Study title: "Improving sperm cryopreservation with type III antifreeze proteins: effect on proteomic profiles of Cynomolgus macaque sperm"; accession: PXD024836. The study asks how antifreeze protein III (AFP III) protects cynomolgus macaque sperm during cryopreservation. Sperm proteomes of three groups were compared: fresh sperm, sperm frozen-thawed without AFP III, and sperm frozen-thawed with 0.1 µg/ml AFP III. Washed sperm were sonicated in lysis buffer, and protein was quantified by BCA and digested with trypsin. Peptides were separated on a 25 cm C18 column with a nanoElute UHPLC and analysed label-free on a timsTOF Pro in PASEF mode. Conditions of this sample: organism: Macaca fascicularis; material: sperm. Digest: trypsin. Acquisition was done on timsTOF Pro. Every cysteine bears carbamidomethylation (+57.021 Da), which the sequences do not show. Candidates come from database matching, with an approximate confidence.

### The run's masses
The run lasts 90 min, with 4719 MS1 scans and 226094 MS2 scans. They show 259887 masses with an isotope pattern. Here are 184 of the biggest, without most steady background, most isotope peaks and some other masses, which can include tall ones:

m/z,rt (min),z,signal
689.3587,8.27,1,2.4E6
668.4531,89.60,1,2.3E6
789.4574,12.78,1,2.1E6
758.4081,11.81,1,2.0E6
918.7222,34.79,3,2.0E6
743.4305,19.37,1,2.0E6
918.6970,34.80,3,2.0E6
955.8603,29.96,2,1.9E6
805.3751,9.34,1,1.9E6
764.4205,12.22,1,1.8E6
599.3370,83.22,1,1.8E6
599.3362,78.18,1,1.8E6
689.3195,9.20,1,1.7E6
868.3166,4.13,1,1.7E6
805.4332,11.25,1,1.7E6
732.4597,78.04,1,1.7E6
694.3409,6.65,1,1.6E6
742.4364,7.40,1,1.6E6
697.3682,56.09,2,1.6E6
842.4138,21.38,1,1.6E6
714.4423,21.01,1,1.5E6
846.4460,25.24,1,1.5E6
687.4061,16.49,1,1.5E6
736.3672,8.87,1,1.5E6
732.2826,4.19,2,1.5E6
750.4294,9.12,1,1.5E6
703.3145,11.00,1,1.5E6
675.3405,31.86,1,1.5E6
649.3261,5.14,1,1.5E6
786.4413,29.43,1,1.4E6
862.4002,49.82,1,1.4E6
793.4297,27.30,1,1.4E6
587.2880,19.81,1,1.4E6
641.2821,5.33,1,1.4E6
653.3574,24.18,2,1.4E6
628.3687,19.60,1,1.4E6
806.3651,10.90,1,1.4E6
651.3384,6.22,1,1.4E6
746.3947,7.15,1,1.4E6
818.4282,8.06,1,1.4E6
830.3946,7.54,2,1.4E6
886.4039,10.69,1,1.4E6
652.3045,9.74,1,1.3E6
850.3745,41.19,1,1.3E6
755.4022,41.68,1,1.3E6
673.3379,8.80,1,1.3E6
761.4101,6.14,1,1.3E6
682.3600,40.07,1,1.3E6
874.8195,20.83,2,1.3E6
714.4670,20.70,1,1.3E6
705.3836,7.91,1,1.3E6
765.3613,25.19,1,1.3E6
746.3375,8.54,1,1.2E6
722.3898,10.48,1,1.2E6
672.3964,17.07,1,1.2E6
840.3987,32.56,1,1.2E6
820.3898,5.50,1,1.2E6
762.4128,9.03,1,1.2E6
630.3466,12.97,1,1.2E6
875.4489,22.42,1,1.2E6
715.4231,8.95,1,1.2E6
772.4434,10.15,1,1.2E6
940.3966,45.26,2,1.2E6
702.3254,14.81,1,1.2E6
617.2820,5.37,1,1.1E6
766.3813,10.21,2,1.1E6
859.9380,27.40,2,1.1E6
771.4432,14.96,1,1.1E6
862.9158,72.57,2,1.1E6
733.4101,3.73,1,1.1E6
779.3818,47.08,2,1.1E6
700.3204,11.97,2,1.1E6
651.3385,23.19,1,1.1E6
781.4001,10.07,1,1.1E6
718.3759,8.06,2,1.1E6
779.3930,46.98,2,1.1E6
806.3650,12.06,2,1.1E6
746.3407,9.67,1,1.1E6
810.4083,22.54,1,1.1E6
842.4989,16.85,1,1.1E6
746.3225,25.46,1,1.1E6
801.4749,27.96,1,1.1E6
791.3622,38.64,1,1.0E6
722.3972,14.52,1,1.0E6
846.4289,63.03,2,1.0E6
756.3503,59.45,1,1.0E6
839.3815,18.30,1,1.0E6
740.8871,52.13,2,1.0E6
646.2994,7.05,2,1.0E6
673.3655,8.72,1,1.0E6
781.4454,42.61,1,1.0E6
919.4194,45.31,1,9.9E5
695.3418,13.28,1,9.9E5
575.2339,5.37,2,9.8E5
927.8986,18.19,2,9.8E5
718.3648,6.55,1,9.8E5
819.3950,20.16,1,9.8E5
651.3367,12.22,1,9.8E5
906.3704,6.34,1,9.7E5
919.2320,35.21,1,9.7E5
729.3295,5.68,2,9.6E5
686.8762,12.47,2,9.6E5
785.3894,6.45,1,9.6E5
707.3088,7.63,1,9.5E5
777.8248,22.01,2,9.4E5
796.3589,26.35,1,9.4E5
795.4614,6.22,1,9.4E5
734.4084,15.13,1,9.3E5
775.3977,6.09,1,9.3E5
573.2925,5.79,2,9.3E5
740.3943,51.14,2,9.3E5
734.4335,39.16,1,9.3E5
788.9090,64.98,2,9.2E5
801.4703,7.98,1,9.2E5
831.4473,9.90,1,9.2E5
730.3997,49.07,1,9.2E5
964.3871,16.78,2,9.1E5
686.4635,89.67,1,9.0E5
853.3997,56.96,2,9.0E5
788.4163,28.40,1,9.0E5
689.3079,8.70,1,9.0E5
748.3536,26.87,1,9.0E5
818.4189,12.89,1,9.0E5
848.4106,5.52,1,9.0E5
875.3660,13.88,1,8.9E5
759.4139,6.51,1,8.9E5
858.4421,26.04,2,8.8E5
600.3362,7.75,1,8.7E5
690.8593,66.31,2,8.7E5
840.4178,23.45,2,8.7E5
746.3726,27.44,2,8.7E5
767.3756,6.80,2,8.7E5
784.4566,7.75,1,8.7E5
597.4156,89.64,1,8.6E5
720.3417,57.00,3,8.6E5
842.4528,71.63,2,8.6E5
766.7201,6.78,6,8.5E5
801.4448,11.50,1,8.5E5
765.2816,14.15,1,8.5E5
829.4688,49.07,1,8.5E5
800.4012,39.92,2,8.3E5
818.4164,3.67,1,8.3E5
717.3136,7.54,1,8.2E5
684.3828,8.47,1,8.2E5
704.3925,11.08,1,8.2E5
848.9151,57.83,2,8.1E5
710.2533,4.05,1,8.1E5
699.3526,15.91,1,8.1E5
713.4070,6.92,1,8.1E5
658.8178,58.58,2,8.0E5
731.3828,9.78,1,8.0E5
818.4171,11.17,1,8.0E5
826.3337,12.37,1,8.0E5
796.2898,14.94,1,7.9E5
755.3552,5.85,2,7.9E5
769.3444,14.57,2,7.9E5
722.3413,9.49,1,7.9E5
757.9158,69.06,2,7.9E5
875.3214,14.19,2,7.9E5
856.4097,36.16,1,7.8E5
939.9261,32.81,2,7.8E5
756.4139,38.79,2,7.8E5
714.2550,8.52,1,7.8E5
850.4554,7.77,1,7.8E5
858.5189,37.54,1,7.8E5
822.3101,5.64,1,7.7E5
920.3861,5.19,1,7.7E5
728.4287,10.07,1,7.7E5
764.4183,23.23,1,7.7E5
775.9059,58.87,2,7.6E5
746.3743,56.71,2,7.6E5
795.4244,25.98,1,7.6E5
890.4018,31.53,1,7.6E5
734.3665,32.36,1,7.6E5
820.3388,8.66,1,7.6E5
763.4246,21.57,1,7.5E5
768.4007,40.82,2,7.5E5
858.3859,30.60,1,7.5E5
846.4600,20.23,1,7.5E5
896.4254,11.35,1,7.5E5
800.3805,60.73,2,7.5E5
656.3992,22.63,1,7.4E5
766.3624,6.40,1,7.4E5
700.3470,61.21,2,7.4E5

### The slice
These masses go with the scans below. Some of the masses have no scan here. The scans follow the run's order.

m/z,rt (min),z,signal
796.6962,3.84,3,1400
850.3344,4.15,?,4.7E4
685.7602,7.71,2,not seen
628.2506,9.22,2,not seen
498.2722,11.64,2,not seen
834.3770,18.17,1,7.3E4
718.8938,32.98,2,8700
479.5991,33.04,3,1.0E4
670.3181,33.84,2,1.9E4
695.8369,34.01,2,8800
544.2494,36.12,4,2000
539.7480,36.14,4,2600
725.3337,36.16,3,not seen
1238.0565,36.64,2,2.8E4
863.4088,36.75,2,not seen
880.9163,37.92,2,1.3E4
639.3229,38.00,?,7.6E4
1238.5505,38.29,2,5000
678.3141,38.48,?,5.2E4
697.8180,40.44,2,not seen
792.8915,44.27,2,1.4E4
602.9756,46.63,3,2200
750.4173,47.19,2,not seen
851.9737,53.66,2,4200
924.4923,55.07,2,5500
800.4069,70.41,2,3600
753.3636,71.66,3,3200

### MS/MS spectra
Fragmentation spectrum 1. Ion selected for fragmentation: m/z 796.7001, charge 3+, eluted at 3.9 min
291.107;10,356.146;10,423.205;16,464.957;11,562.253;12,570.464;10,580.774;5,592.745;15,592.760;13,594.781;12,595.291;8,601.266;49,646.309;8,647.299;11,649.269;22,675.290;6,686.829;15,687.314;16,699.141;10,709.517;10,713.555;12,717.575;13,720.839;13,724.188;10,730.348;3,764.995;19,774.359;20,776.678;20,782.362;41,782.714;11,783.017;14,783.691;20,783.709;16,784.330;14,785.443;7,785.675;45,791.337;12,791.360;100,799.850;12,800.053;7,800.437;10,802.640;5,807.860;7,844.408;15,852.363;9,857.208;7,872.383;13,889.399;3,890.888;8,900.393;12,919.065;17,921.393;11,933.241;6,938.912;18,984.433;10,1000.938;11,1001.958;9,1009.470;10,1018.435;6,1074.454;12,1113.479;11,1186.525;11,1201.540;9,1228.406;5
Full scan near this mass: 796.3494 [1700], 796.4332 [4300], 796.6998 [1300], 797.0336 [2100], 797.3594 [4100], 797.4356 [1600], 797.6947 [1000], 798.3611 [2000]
Likeliest peptide: K(+43.01)GGQVHHGTQNPSQDQGNSPSGK [uncertain]
Fragment ions:
  646.309 y7+
  774.359 y8+
  889.399 y9+
  1201.540 y12+
  601.266 y12++
  844.408 b8+
  807.860 b15++
  900.393 b17++
  1000.938 b19++
  872.383 y9-NH3+
  592.760 y12-NH3++

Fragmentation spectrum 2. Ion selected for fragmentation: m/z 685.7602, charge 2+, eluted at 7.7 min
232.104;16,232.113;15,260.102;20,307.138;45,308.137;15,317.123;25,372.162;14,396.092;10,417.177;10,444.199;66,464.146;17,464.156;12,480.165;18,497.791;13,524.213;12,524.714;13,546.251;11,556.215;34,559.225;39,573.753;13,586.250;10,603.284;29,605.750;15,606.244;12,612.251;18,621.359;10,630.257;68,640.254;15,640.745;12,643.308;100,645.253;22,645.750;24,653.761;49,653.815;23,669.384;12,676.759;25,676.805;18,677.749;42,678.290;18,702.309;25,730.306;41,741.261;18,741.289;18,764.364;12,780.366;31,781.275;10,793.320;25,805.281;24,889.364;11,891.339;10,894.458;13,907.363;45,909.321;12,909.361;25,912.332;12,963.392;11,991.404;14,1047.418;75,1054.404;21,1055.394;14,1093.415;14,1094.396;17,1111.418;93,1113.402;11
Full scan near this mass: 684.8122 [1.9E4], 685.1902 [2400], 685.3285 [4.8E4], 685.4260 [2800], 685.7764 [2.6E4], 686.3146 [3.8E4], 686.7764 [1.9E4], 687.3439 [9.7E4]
Likeliest peptide: CVGM(+15.99)NYADHCK [secure]
Fragment ions:
  307.138 y2+
  444.199 y3+
  559.225 y4+
  630.257 y5+
  793.320 y6+
  907.363 y7+
  1054.404 y8+
  1111.418 y9+
  556.215 y9++
  605.750 y10++
  260.102 b2+
  317.123 b3+
  464.156 b4+
  741.261 b6+
  612.251 y5-H2O+
  889.364 y7-H2O+
  1047.418 y9-CH4SO+
  1093.415 y9-H2O+
  1094.396 y9-NH3+
  524.213 y9-CH4SO++
  909.321 b8-H2O+
  232.113 a2+
  653.761 prec-CH4SO++
  676.759 prec-H2O++
  524.714 y9-CH4SO++ iso1

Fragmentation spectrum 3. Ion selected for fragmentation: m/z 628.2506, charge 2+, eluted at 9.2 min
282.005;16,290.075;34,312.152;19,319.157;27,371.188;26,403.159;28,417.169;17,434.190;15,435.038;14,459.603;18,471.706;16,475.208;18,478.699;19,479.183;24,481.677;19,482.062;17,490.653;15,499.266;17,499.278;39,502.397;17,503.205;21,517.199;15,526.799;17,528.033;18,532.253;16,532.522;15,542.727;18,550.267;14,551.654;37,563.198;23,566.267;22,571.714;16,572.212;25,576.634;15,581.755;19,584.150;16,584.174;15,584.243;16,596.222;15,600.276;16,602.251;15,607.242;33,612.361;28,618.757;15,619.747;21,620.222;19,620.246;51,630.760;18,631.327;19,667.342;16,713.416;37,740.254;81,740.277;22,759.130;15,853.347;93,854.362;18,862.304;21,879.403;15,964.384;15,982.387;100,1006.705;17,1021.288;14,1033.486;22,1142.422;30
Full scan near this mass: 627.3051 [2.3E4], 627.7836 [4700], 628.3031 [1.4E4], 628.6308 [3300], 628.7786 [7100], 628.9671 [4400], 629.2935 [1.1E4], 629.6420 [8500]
Likeliest peptide: ICELCTCGDK [secure]
Fragment ions:
  319.157 y3+
  479.183 y4+
  740.277 y6+
  853.347 y7+
  982.387 y8+
  1142.422 y9+
  571.714 y9++
  403.159 b3+
  964.384 y8-H2O+
  563.198 y9-NH3++
  619.747 prec-NH3++

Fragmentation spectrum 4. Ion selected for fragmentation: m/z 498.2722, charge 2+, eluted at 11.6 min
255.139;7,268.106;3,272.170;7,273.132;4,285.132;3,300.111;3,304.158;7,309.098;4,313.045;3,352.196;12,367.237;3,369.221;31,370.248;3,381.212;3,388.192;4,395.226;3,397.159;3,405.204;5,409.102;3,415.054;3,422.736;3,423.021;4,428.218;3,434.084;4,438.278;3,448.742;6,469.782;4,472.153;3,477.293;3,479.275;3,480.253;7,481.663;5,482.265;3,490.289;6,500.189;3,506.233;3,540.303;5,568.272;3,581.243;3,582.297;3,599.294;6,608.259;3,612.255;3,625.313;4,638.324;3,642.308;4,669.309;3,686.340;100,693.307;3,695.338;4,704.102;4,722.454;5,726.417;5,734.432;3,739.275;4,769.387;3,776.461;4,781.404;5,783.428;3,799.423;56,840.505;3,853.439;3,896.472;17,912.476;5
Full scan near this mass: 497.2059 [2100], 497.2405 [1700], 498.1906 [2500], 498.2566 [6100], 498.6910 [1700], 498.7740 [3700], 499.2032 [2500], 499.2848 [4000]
Likeliest peptide: VPLSTEPPR [secure]
Fragment ions:
  272.170 y2+
  369.221 y3+
  686.340 y6+
  799.423 y7+
  896.472 y8+
  448.742 y8++
  255.139 y2-NH3+
  352.196 y3-NH3+
  480.253 y4-H2O+
  669.309 y6-NH3+
  625.313 internal PLSTEP

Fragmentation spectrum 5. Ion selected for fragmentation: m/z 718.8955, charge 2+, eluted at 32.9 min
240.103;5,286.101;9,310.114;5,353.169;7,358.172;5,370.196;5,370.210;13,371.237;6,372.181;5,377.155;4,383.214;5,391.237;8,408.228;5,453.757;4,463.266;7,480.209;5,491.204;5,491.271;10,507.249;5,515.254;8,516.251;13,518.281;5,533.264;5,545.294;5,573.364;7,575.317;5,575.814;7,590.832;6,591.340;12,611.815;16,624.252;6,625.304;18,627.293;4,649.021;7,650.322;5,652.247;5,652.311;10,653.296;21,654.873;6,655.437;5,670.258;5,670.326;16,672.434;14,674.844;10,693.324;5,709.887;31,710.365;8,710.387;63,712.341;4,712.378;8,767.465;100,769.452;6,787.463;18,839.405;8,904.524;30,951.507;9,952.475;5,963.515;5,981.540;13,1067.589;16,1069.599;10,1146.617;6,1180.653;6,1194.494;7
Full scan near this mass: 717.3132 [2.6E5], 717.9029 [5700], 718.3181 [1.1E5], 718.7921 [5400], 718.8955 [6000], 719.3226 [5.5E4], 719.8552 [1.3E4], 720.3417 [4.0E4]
Likeliest peptide: QQLYHPALPTLR [secure]
Fragment ions:
  767.465 y7+
  904.524 y8+
  1067.589 y9+
  1180.653 y10+
  590.832 y10++
  654.873 y11++
  370.210 b3+
  533.264 b4+
  670.326 b5+
  951.507 b8+
  575.317 b10++
  371.237 y3-H2O+
  515.254 b4-H2O+
  516.251 b4-NH3+
  652.311 b5-H2O+
  653.296 b5-NH3+
  709.887 prec-H2O++
  710.387 prec-NH3++
  575.814 b10++ iso1

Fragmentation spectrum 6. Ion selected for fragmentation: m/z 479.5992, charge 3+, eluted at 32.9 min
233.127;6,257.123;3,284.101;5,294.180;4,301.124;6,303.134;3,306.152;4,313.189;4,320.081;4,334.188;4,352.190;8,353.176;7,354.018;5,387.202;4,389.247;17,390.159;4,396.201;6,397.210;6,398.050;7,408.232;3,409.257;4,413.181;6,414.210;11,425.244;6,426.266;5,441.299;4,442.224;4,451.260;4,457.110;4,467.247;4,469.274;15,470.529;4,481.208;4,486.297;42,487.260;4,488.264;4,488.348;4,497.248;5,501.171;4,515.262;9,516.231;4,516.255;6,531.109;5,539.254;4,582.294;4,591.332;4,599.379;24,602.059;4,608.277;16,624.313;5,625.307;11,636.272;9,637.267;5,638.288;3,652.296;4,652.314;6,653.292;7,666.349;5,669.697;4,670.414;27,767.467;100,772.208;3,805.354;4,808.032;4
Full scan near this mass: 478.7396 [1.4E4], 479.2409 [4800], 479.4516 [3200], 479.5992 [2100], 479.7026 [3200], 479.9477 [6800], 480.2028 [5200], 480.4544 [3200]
Likeliest peptide: QQLYHPALPTLR [secure]
Fragment ions:
  389.247 y3+
  486.297 y4+
  599.379 y5+
  670.414 y6+
  767.467 y7+
  257.123 b2+
  469.274 y4-NH3+
  352.190 b3-H2O+
  353.176 b3-NH3+
  516.231 b4-NH3+
  652.314 b5-H2O+
  653.292 b5-NH3+
  467.247 b8-H2O++
  516.255 b9-NH3++
  301.124 internal YH
  306.152 internal HPA
  414.210 internal LYH

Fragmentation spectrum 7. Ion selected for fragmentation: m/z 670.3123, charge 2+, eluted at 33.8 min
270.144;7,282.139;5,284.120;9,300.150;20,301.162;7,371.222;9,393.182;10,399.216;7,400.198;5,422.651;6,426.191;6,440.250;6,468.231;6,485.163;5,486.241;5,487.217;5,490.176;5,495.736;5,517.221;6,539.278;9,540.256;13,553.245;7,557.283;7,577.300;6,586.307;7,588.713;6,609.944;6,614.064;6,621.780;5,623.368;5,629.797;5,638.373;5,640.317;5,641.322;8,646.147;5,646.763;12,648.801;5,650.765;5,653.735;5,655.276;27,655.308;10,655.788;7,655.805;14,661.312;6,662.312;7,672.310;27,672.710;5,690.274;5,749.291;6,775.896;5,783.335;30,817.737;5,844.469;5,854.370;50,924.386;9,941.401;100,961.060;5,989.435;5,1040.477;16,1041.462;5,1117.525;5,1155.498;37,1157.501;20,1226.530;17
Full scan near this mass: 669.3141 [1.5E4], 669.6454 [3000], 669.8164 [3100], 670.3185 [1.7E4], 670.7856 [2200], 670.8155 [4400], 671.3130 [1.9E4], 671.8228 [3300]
Likeliest peptide: LADVSAQDFSMR [secure]
Fragment ions:
  393.182 y3+
  540.256 y4+
  655.276 y5+
  783.335 y6+
  854.370 y7+
  941.401 y8+
  1040.477 y9+
  1155.498 y10+
  1226.530 y11+
  300.150 b3+
  399.216 b4+
  486.241 b5+
  557.283 b6+
  924.386 y8-NH3+
  282.139 b3-H2O+
  468.231 b5-H2O+
  539.278 b6-H2O+
  371.222 a4+
  661.312 prec-H2O++

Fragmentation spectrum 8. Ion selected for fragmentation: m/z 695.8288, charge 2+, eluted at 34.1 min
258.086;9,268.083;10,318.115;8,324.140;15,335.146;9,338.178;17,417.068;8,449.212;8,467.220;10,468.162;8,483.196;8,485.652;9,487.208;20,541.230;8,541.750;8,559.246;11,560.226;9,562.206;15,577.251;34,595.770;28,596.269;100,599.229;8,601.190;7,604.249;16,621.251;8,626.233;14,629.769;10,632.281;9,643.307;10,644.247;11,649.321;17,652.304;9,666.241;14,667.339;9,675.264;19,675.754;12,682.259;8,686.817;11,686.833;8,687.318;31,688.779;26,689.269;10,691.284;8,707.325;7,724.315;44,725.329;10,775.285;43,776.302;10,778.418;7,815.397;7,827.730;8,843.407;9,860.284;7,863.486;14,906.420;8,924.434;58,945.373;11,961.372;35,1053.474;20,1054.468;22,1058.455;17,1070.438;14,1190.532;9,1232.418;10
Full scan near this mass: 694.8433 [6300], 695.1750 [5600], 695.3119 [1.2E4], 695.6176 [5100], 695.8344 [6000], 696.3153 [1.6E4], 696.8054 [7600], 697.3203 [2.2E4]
Likeliest peptide: SLHESLFGEESR [probable]
Fragment ions:
  577.251 y5+
  724.315 y6+
  924.434 y8+
  1053.474 y9+
  1190.532 y10+
  595.770 y10++
  652.304 y11++
  338.178 b3+
  467.220 b4+
  667.339 b6+
  559.246 y5-H2O+
  560.226 y5-NH3+
  906.420 y8-H2O+
  643.307 y11-H2O++
  449.212 b4-H2O+
  649.321 b6-H2O+
  686.817 prec-H2O++
  687.318 prec-NH3++
  1054.468 y9+ iso1

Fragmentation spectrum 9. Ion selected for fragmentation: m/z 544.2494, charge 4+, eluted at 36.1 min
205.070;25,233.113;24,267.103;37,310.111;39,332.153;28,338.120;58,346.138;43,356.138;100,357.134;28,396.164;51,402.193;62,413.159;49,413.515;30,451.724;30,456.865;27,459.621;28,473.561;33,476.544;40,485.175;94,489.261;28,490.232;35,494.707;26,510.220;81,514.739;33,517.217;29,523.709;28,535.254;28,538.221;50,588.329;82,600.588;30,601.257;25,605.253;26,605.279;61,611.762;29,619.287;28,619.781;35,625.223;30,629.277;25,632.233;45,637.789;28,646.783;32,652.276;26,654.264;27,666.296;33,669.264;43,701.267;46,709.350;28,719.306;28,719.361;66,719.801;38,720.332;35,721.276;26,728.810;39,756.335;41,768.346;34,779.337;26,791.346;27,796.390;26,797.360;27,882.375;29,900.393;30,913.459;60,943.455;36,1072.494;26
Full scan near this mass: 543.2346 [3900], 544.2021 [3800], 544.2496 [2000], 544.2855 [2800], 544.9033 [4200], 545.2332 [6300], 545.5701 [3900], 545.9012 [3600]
Likeliest peptide: SMHEFSAKDIDGHMVNLDK [secure]
Fragment ions:
  489.261 y4+
  588.329 y5+
  719.361 y6+
  913.459 y8+
  514.739 y9++
  356.138 b3+
  485.175 b4+
  632.233 b5+
  517.217 b9++
  900.393 b16++
  600.588 b16+++
  619.781 y11-H2O++
  338.120 b3-H2O+
  701.267 b6-H2O+
  719.306 b13-H2O++
  719.801 b13-NH3++
  310.111 internal DGH
  402.193 internal SAKD

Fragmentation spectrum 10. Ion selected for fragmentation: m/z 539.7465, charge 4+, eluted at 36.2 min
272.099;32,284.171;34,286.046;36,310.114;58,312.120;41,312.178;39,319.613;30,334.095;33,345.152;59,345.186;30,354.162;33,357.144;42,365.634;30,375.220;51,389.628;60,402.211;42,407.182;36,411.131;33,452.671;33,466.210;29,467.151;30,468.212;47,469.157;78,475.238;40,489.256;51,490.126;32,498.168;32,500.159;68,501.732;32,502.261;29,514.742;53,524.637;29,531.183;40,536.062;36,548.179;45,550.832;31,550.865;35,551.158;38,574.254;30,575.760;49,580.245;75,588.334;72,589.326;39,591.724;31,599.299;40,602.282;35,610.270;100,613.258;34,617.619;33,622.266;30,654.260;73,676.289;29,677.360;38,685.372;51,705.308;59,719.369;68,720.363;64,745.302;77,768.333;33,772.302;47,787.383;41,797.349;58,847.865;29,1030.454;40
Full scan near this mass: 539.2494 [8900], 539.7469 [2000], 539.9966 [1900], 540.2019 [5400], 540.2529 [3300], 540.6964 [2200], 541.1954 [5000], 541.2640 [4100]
Likeliest peptide: S(-18.01)MHEFSAKDIDGHMVNLDK [outside chance] or SMHEFS(-18.01)AKDIDGHMVNLDK [outside chance] or SMHE(-18.01)FSAKDIDGHMVNLDK [outside chance] or SMHEFSAKD(-18.01)IDGHMVNLDK [outside chance]
Fragment ions (first sequence):
  375.220 y3+
  489.256 y4+
  588.334 y5+
  719.369 y6+
  514.742 y9++
  772.302 b7+
  622.266 b11++
  613.258 b11-H2O++

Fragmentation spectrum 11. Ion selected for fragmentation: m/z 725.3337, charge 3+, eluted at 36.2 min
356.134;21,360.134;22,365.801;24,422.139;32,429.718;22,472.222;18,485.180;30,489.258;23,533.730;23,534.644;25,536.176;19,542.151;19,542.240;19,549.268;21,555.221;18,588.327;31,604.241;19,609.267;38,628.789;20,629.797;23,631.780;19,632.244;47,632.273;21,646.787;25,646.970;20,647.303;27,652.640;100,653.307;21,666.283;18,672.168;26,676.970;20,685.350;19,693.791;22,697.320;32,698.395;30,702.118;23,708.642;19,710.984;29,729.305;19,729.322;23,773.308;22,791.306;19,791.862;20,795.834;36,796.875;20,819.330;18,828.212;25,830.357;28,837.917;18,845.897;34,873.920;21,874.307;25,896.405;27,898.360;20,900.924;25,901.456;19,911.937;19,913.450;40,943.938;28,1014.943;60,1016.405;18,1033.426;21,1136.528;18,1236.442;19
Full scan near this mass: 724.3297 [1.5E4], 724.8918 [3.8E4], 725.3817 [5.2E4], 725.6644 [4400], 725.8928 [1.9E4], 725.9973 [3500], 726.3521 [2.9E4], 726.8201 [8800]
The same neutral mass as scan 9, in a different charge state and at about the same time. Shared peaks include that scan's b3+, b4+, b5+, y4+, y5+ and y8+.
Likeliest peptide: SMHEFSAKDIDGHMVNLDK [probable]
Fragment ions:
  489.258 y4+
  588.327 y5+
  913.450 y8+
  628.789 y11++
  652.640 y17+++
  356.134 b3+
  485.180 b4+
  632.244 b5+
  360.134 b6++
  1033.426 b9+
  896.405 y8-NH3+
  900.924 y16-H2O++
  1016.405 b9-NH3+

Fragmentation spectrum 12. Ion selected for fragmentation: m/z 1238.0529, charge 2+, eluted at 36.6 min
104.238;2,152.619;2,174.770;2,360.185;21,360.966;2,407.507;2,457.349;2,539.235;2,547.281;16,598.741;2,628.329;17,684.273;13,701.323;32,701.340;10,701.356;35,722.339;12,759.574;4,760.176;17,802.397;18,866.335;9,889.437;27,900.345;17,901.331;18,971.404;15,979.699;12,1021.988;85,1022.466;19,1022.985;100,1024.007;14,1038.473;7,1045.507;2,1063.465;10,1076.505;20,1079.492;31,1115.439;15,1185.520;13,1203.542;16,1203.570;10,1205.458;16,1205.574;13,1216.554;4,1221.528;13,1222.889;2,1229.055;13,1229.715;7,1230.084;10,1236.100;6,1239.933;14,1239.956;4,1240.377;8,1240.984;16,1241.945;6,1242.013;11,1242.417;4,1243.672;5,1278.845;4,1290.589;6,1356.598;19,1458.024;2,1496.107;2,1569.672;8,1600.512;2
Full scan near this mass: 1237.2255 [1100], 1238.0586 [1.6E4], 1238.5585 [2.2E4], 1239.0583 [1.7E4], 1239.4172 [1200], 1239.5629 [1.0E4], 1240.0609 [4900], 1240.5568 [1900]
Likeliest peptide: STEDPPGSEATLSQWSTPGSTPSR [probable]
Fragment ions:
  547.281 y5+
  701.356 y7+
  802.397 y8+
  889.437 y9+
  1203.570 y11+
  1290.589 y12+
  1021.988 y20++
  1079.492 y21++
  684.273 b7+
  900.345 b9+
  971.404 b10+
  1185.520 b12+
  1569.672 b15-NH3+
  1229.055 prec-H2O++

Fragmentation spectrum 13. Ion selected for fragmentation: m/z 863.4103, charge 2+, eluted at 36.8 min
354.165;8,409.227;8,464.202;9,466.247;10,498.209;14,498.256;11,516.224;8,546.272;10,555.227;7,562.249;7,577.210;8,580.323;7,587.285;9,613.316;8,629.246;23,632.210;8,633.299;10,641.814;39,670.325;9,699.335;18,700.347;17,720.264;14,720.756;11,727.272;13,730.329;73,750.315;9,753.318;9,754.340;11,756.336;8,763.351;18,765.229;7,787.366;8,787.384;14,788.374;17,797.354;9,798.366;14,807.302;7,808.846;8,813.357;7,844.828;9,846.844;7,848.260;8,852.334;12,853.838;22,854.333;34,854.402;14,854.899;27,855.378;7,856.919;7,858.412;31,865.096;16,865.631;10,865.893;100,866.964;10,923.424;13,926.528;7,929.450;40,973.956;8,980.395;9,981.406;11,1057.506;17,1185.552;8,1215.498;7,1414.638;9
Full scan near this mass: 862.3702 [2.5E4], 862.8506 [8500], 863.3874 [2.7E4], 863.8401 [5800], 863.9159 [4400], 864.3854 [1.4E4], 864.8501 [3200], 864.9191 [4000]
Likeliest peptide: LSENPQQAASSFGPHR [secure]
Fragment ions:
  409.227 y3+
  466.247 y4+
  613.316 y5+
  700.347 y6+
  787.384 y7+
  858.412 y8+
  929.450 y9+
  1057.506 y10+
  1185.552 y11+
  641.814 y12++
  763.351 y14++
  1414.638 b14+
  633.299 y12-NH3++
  754.340 y14-H2O++
  798.366 y15-NH3++
  854.402 prec-H2O++
  854.899 prec-NH3++

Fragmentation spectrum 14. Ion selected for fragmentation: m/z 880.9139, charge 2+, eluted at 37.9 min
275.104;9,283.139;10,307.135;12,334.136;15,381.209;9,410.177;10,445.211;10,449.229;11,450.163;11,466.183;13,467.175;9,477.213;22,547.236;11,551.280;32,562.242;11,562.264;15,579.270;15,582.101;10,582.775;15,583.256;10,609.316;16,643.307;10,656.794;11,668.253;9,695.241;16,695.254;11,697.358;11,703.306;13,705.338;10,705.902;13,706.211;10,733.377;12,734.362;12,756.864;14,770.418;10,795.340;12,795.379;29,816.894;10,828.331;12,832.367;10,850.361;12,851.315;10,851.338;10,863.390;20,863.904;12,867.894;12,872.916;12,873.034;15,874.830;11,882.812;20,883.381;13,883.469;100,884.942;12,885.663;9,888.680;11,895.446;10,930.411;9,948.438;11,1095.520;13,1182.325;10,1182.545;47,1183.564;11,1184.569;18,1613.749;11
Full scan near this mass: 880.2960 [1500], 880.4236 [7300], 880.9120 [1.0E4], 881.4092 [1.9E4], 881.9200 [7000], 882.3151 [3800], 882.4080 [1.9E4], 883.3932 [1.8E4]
Likeliest peptide: YSTNISSNVGEEVFSK [probable]
Fragment ions:
  381.209 y3+
  609.316 y5+
  795.379 y7+
  1095.520 y10+
  1182.545 y11+
  705.338 y13++
  466.183 b4+
  579.270 b5+
  582.775 y11-H2O++
  334.136 b3-H2O+
  562.242 b5-NH3+
  948.438 b9-H2O+

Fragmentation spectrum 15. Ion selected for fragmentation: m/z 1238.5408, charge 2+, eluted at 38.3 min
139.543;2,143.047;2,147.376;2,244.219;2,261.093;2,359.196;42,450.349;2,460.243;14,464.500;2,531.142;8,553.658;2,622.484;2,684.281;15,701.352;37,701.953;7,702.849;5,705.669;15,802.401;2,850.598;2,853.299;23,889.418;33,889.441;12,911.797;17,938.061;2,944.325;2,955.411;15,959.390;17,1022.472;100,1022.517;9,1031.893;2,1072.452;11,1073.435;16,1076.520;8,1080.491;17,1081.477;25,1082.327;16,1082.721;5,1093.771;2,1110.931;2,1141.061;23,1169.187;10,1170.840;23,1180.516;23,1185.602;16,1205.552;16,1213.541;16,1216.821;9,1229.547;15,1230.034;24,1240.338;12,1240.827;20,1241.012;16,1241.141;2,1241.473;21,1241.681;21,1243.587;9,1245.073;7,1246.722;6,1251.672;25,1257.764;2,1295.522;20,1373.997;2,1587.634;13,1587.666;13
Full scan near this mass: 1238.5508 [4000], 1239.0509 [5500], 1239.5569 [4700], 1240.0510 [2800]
Likeliest peptide: STEDPPGSEATLSQ(+0.98)WSTPGSTPSR [uncertain]
Fragment ions:
  359.196 y3+
  460.243 y4+
  701.352 y7+
  802.401 y8+
  889.441 y9+
  702.849 y13++
  1022.472 y20++
  684.281 b7+
  1072.452 b11+
  1587.666 b15+
  1229.547 prec-H2O++
  1230.034 prec-NH3++

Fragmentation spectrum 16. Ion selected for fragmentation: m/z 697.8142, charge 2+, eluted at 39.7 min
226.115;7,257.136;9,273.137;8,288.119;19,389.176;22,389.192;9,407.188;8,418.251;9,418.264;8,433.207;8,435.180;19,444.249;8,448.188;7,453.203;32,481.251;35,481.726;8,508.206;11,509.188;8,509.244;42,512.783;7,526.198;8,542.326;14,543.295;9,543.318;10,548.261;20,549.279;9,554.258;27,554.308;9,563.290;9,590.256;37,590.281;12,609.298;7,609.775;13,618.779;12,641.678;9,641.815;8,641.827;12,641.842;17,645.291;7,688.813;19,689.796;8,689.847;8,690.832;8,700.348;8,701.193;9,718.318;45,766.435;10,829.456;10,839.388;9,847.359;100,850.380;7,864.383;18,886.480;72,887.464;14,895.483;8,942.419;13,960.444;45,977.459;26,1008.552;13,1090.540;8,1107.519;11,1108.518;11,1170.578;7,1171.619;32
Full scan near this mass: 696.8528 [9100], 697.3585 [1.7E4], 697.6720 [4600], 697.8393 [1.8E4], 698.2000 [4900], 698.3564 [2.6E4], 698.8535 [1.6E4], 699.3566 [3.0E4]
Likeliest peptide: SAEFLEQHYDR [secure]
Fragment ions:
  453.203 y3+
  590.256 y4+
  718.318 y5+
  847.359 y6+
  960.444 y7+
  554.258 y8++
  618.779 y9++
  435.180 b4+
  548.261 b5+
  942.419 b8+
  609.775 y9-H2O++
  645.291 y10-H2O++
  407.188 a4+
  688.813 prec-H2O++

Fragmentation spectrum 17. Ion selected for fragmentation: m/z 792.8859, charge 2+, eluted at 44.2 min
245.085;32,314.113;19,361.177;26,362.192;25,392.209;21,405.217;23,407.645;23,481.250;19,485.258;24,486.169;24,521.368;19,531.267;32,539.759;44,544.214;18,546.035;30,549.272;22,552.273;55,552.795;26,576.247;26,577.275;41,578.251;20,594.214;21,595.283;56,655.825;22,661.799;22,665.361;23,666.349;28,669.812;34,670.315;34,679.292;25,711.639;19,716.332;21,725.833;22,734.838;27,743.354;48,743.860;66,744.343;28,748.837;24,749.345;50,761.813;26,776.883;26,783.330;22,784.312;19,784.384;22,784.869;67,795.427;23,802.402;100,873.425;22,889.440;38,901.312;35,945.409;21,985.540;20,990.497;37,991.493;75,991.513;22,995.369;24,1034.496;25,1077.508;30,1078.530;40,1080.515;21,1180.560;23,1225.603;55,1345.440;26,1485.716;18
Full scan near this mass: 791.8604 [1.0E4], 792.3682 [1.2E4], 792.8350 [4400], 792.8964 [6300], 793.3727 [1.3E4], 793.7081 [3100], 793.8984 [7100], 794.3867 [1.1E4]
Likeliest peptide: VFNFSTSHIFETR [secure]
Fragment ions:
  405.217 y3+
  552.273 y4+
  665.361 y5+
  802.402 y6+
  889.440 y7+
  990.497 y8+
  1077.508 y9+
  669.812 y11++
  1485.716 y12+
  743.354 y12++
  595.283 b5+
  1180.560 b10+
  734.838 y12-NH3++
  577.275 b5-H2O+
  578.251 b5-NH3+
  679.292 b6-NH3+
  784.384 prec-NH3++
  670.315 y11++ iso1
  743.860 y12++ iso1

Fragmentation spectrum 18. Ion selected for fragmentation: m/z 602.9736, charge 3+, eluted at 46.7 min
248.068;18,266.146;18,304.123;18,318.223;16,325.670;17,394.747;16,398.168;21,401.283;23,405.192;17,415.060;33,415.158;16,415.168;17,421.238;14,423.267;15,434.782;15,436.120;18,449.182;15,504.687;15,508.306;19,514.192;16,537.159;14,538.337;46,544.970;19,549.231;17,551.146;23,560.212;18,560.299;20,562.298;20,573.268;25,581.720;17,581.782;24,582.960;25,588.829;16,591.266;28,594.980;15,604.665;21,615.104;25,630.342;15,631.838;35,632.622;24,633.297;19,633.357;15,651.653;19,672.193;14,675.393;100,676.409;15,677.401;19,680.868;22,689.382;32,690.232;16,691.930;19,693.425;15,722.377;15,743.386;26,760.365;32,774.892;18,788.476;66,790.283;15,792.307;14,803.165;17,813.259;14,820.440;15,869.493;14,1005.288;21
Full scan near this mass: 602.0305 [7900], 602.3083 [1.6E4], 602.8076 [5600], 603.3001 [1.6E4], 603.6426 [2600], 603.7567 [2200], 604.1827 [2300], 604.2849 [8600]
Likeliest peptide: QGYT(-18.01)LSCNLLHHLLR [favoured]
Fragment ions:
  401.283 y3+
  538.337 y4+
  675.393 y5+
  788.476 y6+
  394.747 y6++
  508.306 y8++
  631.838 y10++
  760.365 b13++
  415.158 b4-NH3+
  304.123 internal GYT(-18.01)

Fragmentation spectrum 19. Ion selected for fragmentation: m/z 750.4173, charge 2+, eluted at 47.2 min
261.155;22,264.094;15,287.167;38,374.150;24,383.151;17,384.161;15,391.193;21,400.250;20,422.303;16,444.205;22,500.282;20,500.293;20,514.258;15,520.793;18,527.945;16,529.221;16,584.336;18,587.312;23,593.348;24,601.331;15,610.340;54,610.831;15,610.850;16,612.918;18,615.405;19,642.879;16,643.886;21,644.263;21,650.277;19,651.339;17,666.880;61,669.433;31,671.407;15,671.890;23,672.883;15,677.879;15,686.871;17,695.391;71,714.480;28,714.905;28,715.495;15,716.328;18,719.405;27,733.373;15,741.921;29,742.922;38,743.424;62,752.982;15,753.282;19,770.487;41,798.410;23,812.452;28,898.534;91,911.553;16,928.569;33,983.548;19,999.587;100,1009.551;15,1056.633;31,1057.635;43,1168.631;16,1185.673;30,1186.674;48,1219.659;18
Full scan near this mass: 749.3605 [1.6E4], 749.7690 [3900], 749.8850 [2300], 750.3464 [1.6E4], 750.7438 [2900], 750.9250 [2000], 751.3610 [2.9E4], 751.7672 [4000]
Likeliest peptide: ASGVEGADVVKLLNK [secure]
Fragment ions:
  261.155 y2+
  615.405 y5+
  714.480 y6+
  928.569 y8+
  1056.633 y10+
  1185.673 y11+
  593.348 y11++
  642.879 y12++
  714.905 y14++
  444.205 b5+
  911.553 y8-NH3+
  1168.631 y11-NH3+
  584.336 y11-H2O++
  741.921 prec-NH3++

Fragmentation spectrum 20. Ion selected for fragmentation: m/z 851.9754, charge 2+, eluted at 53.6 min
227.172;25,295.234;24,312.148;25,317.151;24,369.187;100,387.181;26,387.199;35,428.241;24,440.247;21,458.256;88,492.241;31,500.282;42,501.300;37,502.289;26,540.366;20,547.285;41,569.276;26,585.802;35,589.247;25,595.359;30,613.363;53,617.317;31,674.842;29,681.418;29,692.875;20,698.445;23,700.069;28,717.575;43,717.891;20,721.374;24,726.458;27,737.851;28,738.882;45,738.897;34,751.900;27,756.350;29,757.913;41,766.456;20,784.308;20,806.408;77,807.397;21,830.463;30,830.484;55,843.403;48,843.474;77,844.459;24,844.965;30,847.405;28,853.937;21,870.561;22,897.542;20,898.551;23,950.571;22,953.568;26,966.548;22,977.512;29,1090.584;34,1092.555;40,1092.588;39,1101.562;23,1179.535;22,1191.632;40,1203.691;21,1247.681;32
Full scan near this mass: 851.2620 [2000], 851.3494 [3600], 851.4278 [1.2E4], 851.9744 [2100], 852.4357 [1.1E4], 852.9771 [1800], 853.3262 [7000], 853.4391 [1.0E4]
Likeliest peptide: LLWSLLK(+43.01)NPHPDVK [uncertain]
Fragment ions:
  458.256 y4+
  806.408 y7+
  977.512 y8+
  1090.584 y9+
  1203.691 y10+
  738.897 y12++
  227.172 b2+
  500.282 b4+
  613.363 b5+
  726.458 b6+
  897.542 b7+
  440.247 y4-H2O+
  595.359 b5-H2O+
  843.474 prec-NH3++
  369.187 internal LWS-H2O
  387.199 internal LWS

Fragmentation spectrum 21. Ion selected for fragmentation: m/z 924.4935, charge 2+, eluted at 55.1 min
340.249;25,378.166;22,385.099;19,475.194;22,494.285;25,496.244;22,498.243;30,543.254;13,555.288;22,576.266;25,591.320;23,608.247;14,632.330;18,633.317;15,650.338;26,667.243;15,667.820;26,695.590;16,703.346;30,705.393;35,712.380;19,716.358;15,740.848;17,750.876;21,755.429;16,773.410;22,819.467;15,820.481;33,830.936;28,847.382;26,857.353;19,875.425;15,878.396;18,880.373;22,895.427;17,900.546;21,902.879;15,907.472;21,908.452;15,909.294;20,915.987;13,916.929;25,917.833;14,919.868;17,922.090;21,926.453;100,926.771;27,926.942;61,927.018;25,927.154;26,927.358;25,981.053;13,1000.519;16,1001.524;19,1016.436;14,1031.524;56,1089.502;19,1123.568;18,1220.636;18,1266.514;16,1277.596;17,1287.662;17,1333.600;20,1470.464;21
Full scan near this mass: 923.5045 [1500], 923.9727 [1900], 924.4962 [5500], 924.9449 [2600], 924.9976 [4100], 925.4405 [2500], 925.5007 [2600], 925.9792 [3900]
Likeliest peptide: SLSFLNRPDLPNLAYK [uncertain] or VVSSILAFREKEWQR [outside chance]
Fragment ions (first sequence):
  705.393 y6+
  591.320 y5-NH3+
  915.987 prec-NH3++

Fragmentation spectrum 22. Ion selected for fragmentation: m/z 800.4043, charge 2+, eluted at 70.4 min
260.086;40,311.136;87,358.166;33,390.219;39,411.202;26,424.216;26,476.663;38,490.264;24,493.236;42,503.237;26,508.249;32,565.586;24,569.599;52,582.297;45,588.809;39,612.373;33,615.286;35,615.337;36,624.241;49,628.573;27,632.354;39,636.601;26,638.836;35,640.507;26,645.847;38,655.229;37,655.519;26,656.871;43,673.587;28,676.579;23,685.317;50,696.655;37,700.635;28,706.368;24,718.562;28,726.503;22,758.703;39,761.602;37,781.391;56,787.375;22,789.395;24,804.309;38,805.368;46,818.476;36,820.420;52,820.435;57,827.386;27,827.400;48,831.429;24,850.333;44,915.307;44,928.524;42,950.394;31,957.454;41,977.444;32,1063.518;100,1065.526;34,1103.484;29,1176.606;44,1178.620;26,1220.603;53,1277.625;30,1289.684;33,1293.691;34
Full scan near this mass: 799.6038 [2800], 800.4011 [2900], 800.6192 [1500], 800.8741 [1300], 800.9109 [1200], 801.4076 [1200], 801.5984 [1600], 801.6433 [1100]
Likeliest peptide: YFILGADPQFGLMK [favoured]
Fragment ions:
  820.435 y7+
  1063.518 y10+
  1176.606 y11+
  588.809 y11++
  1289.684 y12+
  311.136 b2+
  424.216 b3+
  706.368 y6-NH3+

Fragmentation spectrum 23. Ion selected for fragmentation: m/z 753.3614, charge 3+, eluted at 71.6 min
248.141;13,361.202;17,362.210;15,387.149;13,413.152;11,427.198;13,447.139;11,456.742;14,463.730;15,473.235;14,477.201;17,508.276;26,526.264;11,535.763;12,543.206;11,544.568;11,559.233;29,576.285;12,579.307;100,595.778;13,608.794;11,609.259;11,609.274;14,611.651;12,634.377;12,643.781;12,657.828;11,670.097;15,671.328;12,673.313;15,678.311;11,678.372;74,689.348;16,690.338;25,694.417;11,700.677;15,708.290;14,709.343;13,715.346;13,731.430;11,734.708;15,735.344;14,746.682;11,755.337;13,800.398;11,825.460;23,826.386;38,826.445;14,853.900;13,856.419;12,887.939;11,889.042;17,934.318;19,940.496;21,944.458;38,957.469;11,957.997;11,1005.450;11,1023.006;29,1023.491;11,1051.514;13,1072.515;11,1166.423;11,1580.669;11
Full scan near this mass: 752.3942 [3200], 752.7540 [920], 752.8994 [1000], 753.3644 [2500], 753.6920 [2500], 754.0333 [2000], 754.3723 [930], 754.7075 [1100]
Likeliest peptide: ATEEQLK(+43.01)TVM(+15.99)ENFVAFVDK [outside chance] or (+43.01)-ATEEQLKTVM(+15.99)ENFVAFVDK [outside chance]
Fragment ions (first sequence):
  361.202 y3+
  508.276 y4+
  579.307 y5+
  678.372 y6+
  825.460 y7+
  657.828 y11++
  559.233 b5+
  944.458 b8+
  595.778 b10++
  1051.514 y9-NH3+
  526.264 y9-NH3++
  826.386 b7-NH3+
  463.730 b8-H2O++
  387.149 internal EEQ
  477.201 internal TVM(+15.99)E

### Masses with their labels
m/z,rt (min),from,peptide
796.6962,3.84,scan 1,K(+43.01)GGQVHHGTQNPSQDQGNSPSGK (only a guess)
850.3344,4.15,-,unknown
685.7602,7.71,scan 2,CVGM(+15.99)NYADHCK
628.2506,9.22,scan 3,ICELCTCGDK
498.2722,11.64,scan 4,VPLSTEPPR
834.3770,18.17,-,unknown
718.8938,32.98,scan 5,QQLYHPALPTLR
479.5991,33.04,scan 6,QQLYHPALPTLR
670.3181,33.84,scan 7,LADVSAQDFSMR
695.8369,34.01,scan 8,SLHESLFGEESR
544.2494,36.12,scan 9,SMHEFSAKDIDGHMVNLDK
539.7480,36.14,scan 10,S(-18.01)MHEFSAKDIDGHMVNLDK (only a guess)
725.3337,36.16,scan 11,SMHEFSAKDIDGHMVNLDK
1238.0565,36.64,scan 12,STEDPPGSEATLSQWSTPGSTPSR
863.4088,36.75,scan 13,LSENPQQAASSFGPHR
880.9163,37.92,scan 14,YSTNISSNVGEEVFSK
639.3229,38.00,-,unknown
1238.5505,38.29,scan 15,STEDPPGSEATLSQ(+0.98)WSTPGSTPSR (only a guess)
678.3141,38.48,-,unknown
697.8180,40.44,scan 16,SAEFLEQHYDR
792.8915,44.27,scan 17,VFNFSTSHIFETR
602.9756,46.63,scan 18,QGYT(-18.01)LSCNLLHHLLR (uncertain)
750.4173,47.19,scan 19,ASGVEGADVVKLLNK
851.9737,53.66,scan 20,LLWSLLK(+43.01)NPHPDVK (only a guess)
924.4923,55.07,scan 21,SLSFLNRPDLPNLAYK (uncertain)
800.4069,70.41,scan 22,YFILGADPQFGLMK (uncertain)
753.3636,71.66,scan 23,ATEEQLK(+43.01)TVM(+15.99)ENFVAFVDK (only a guess)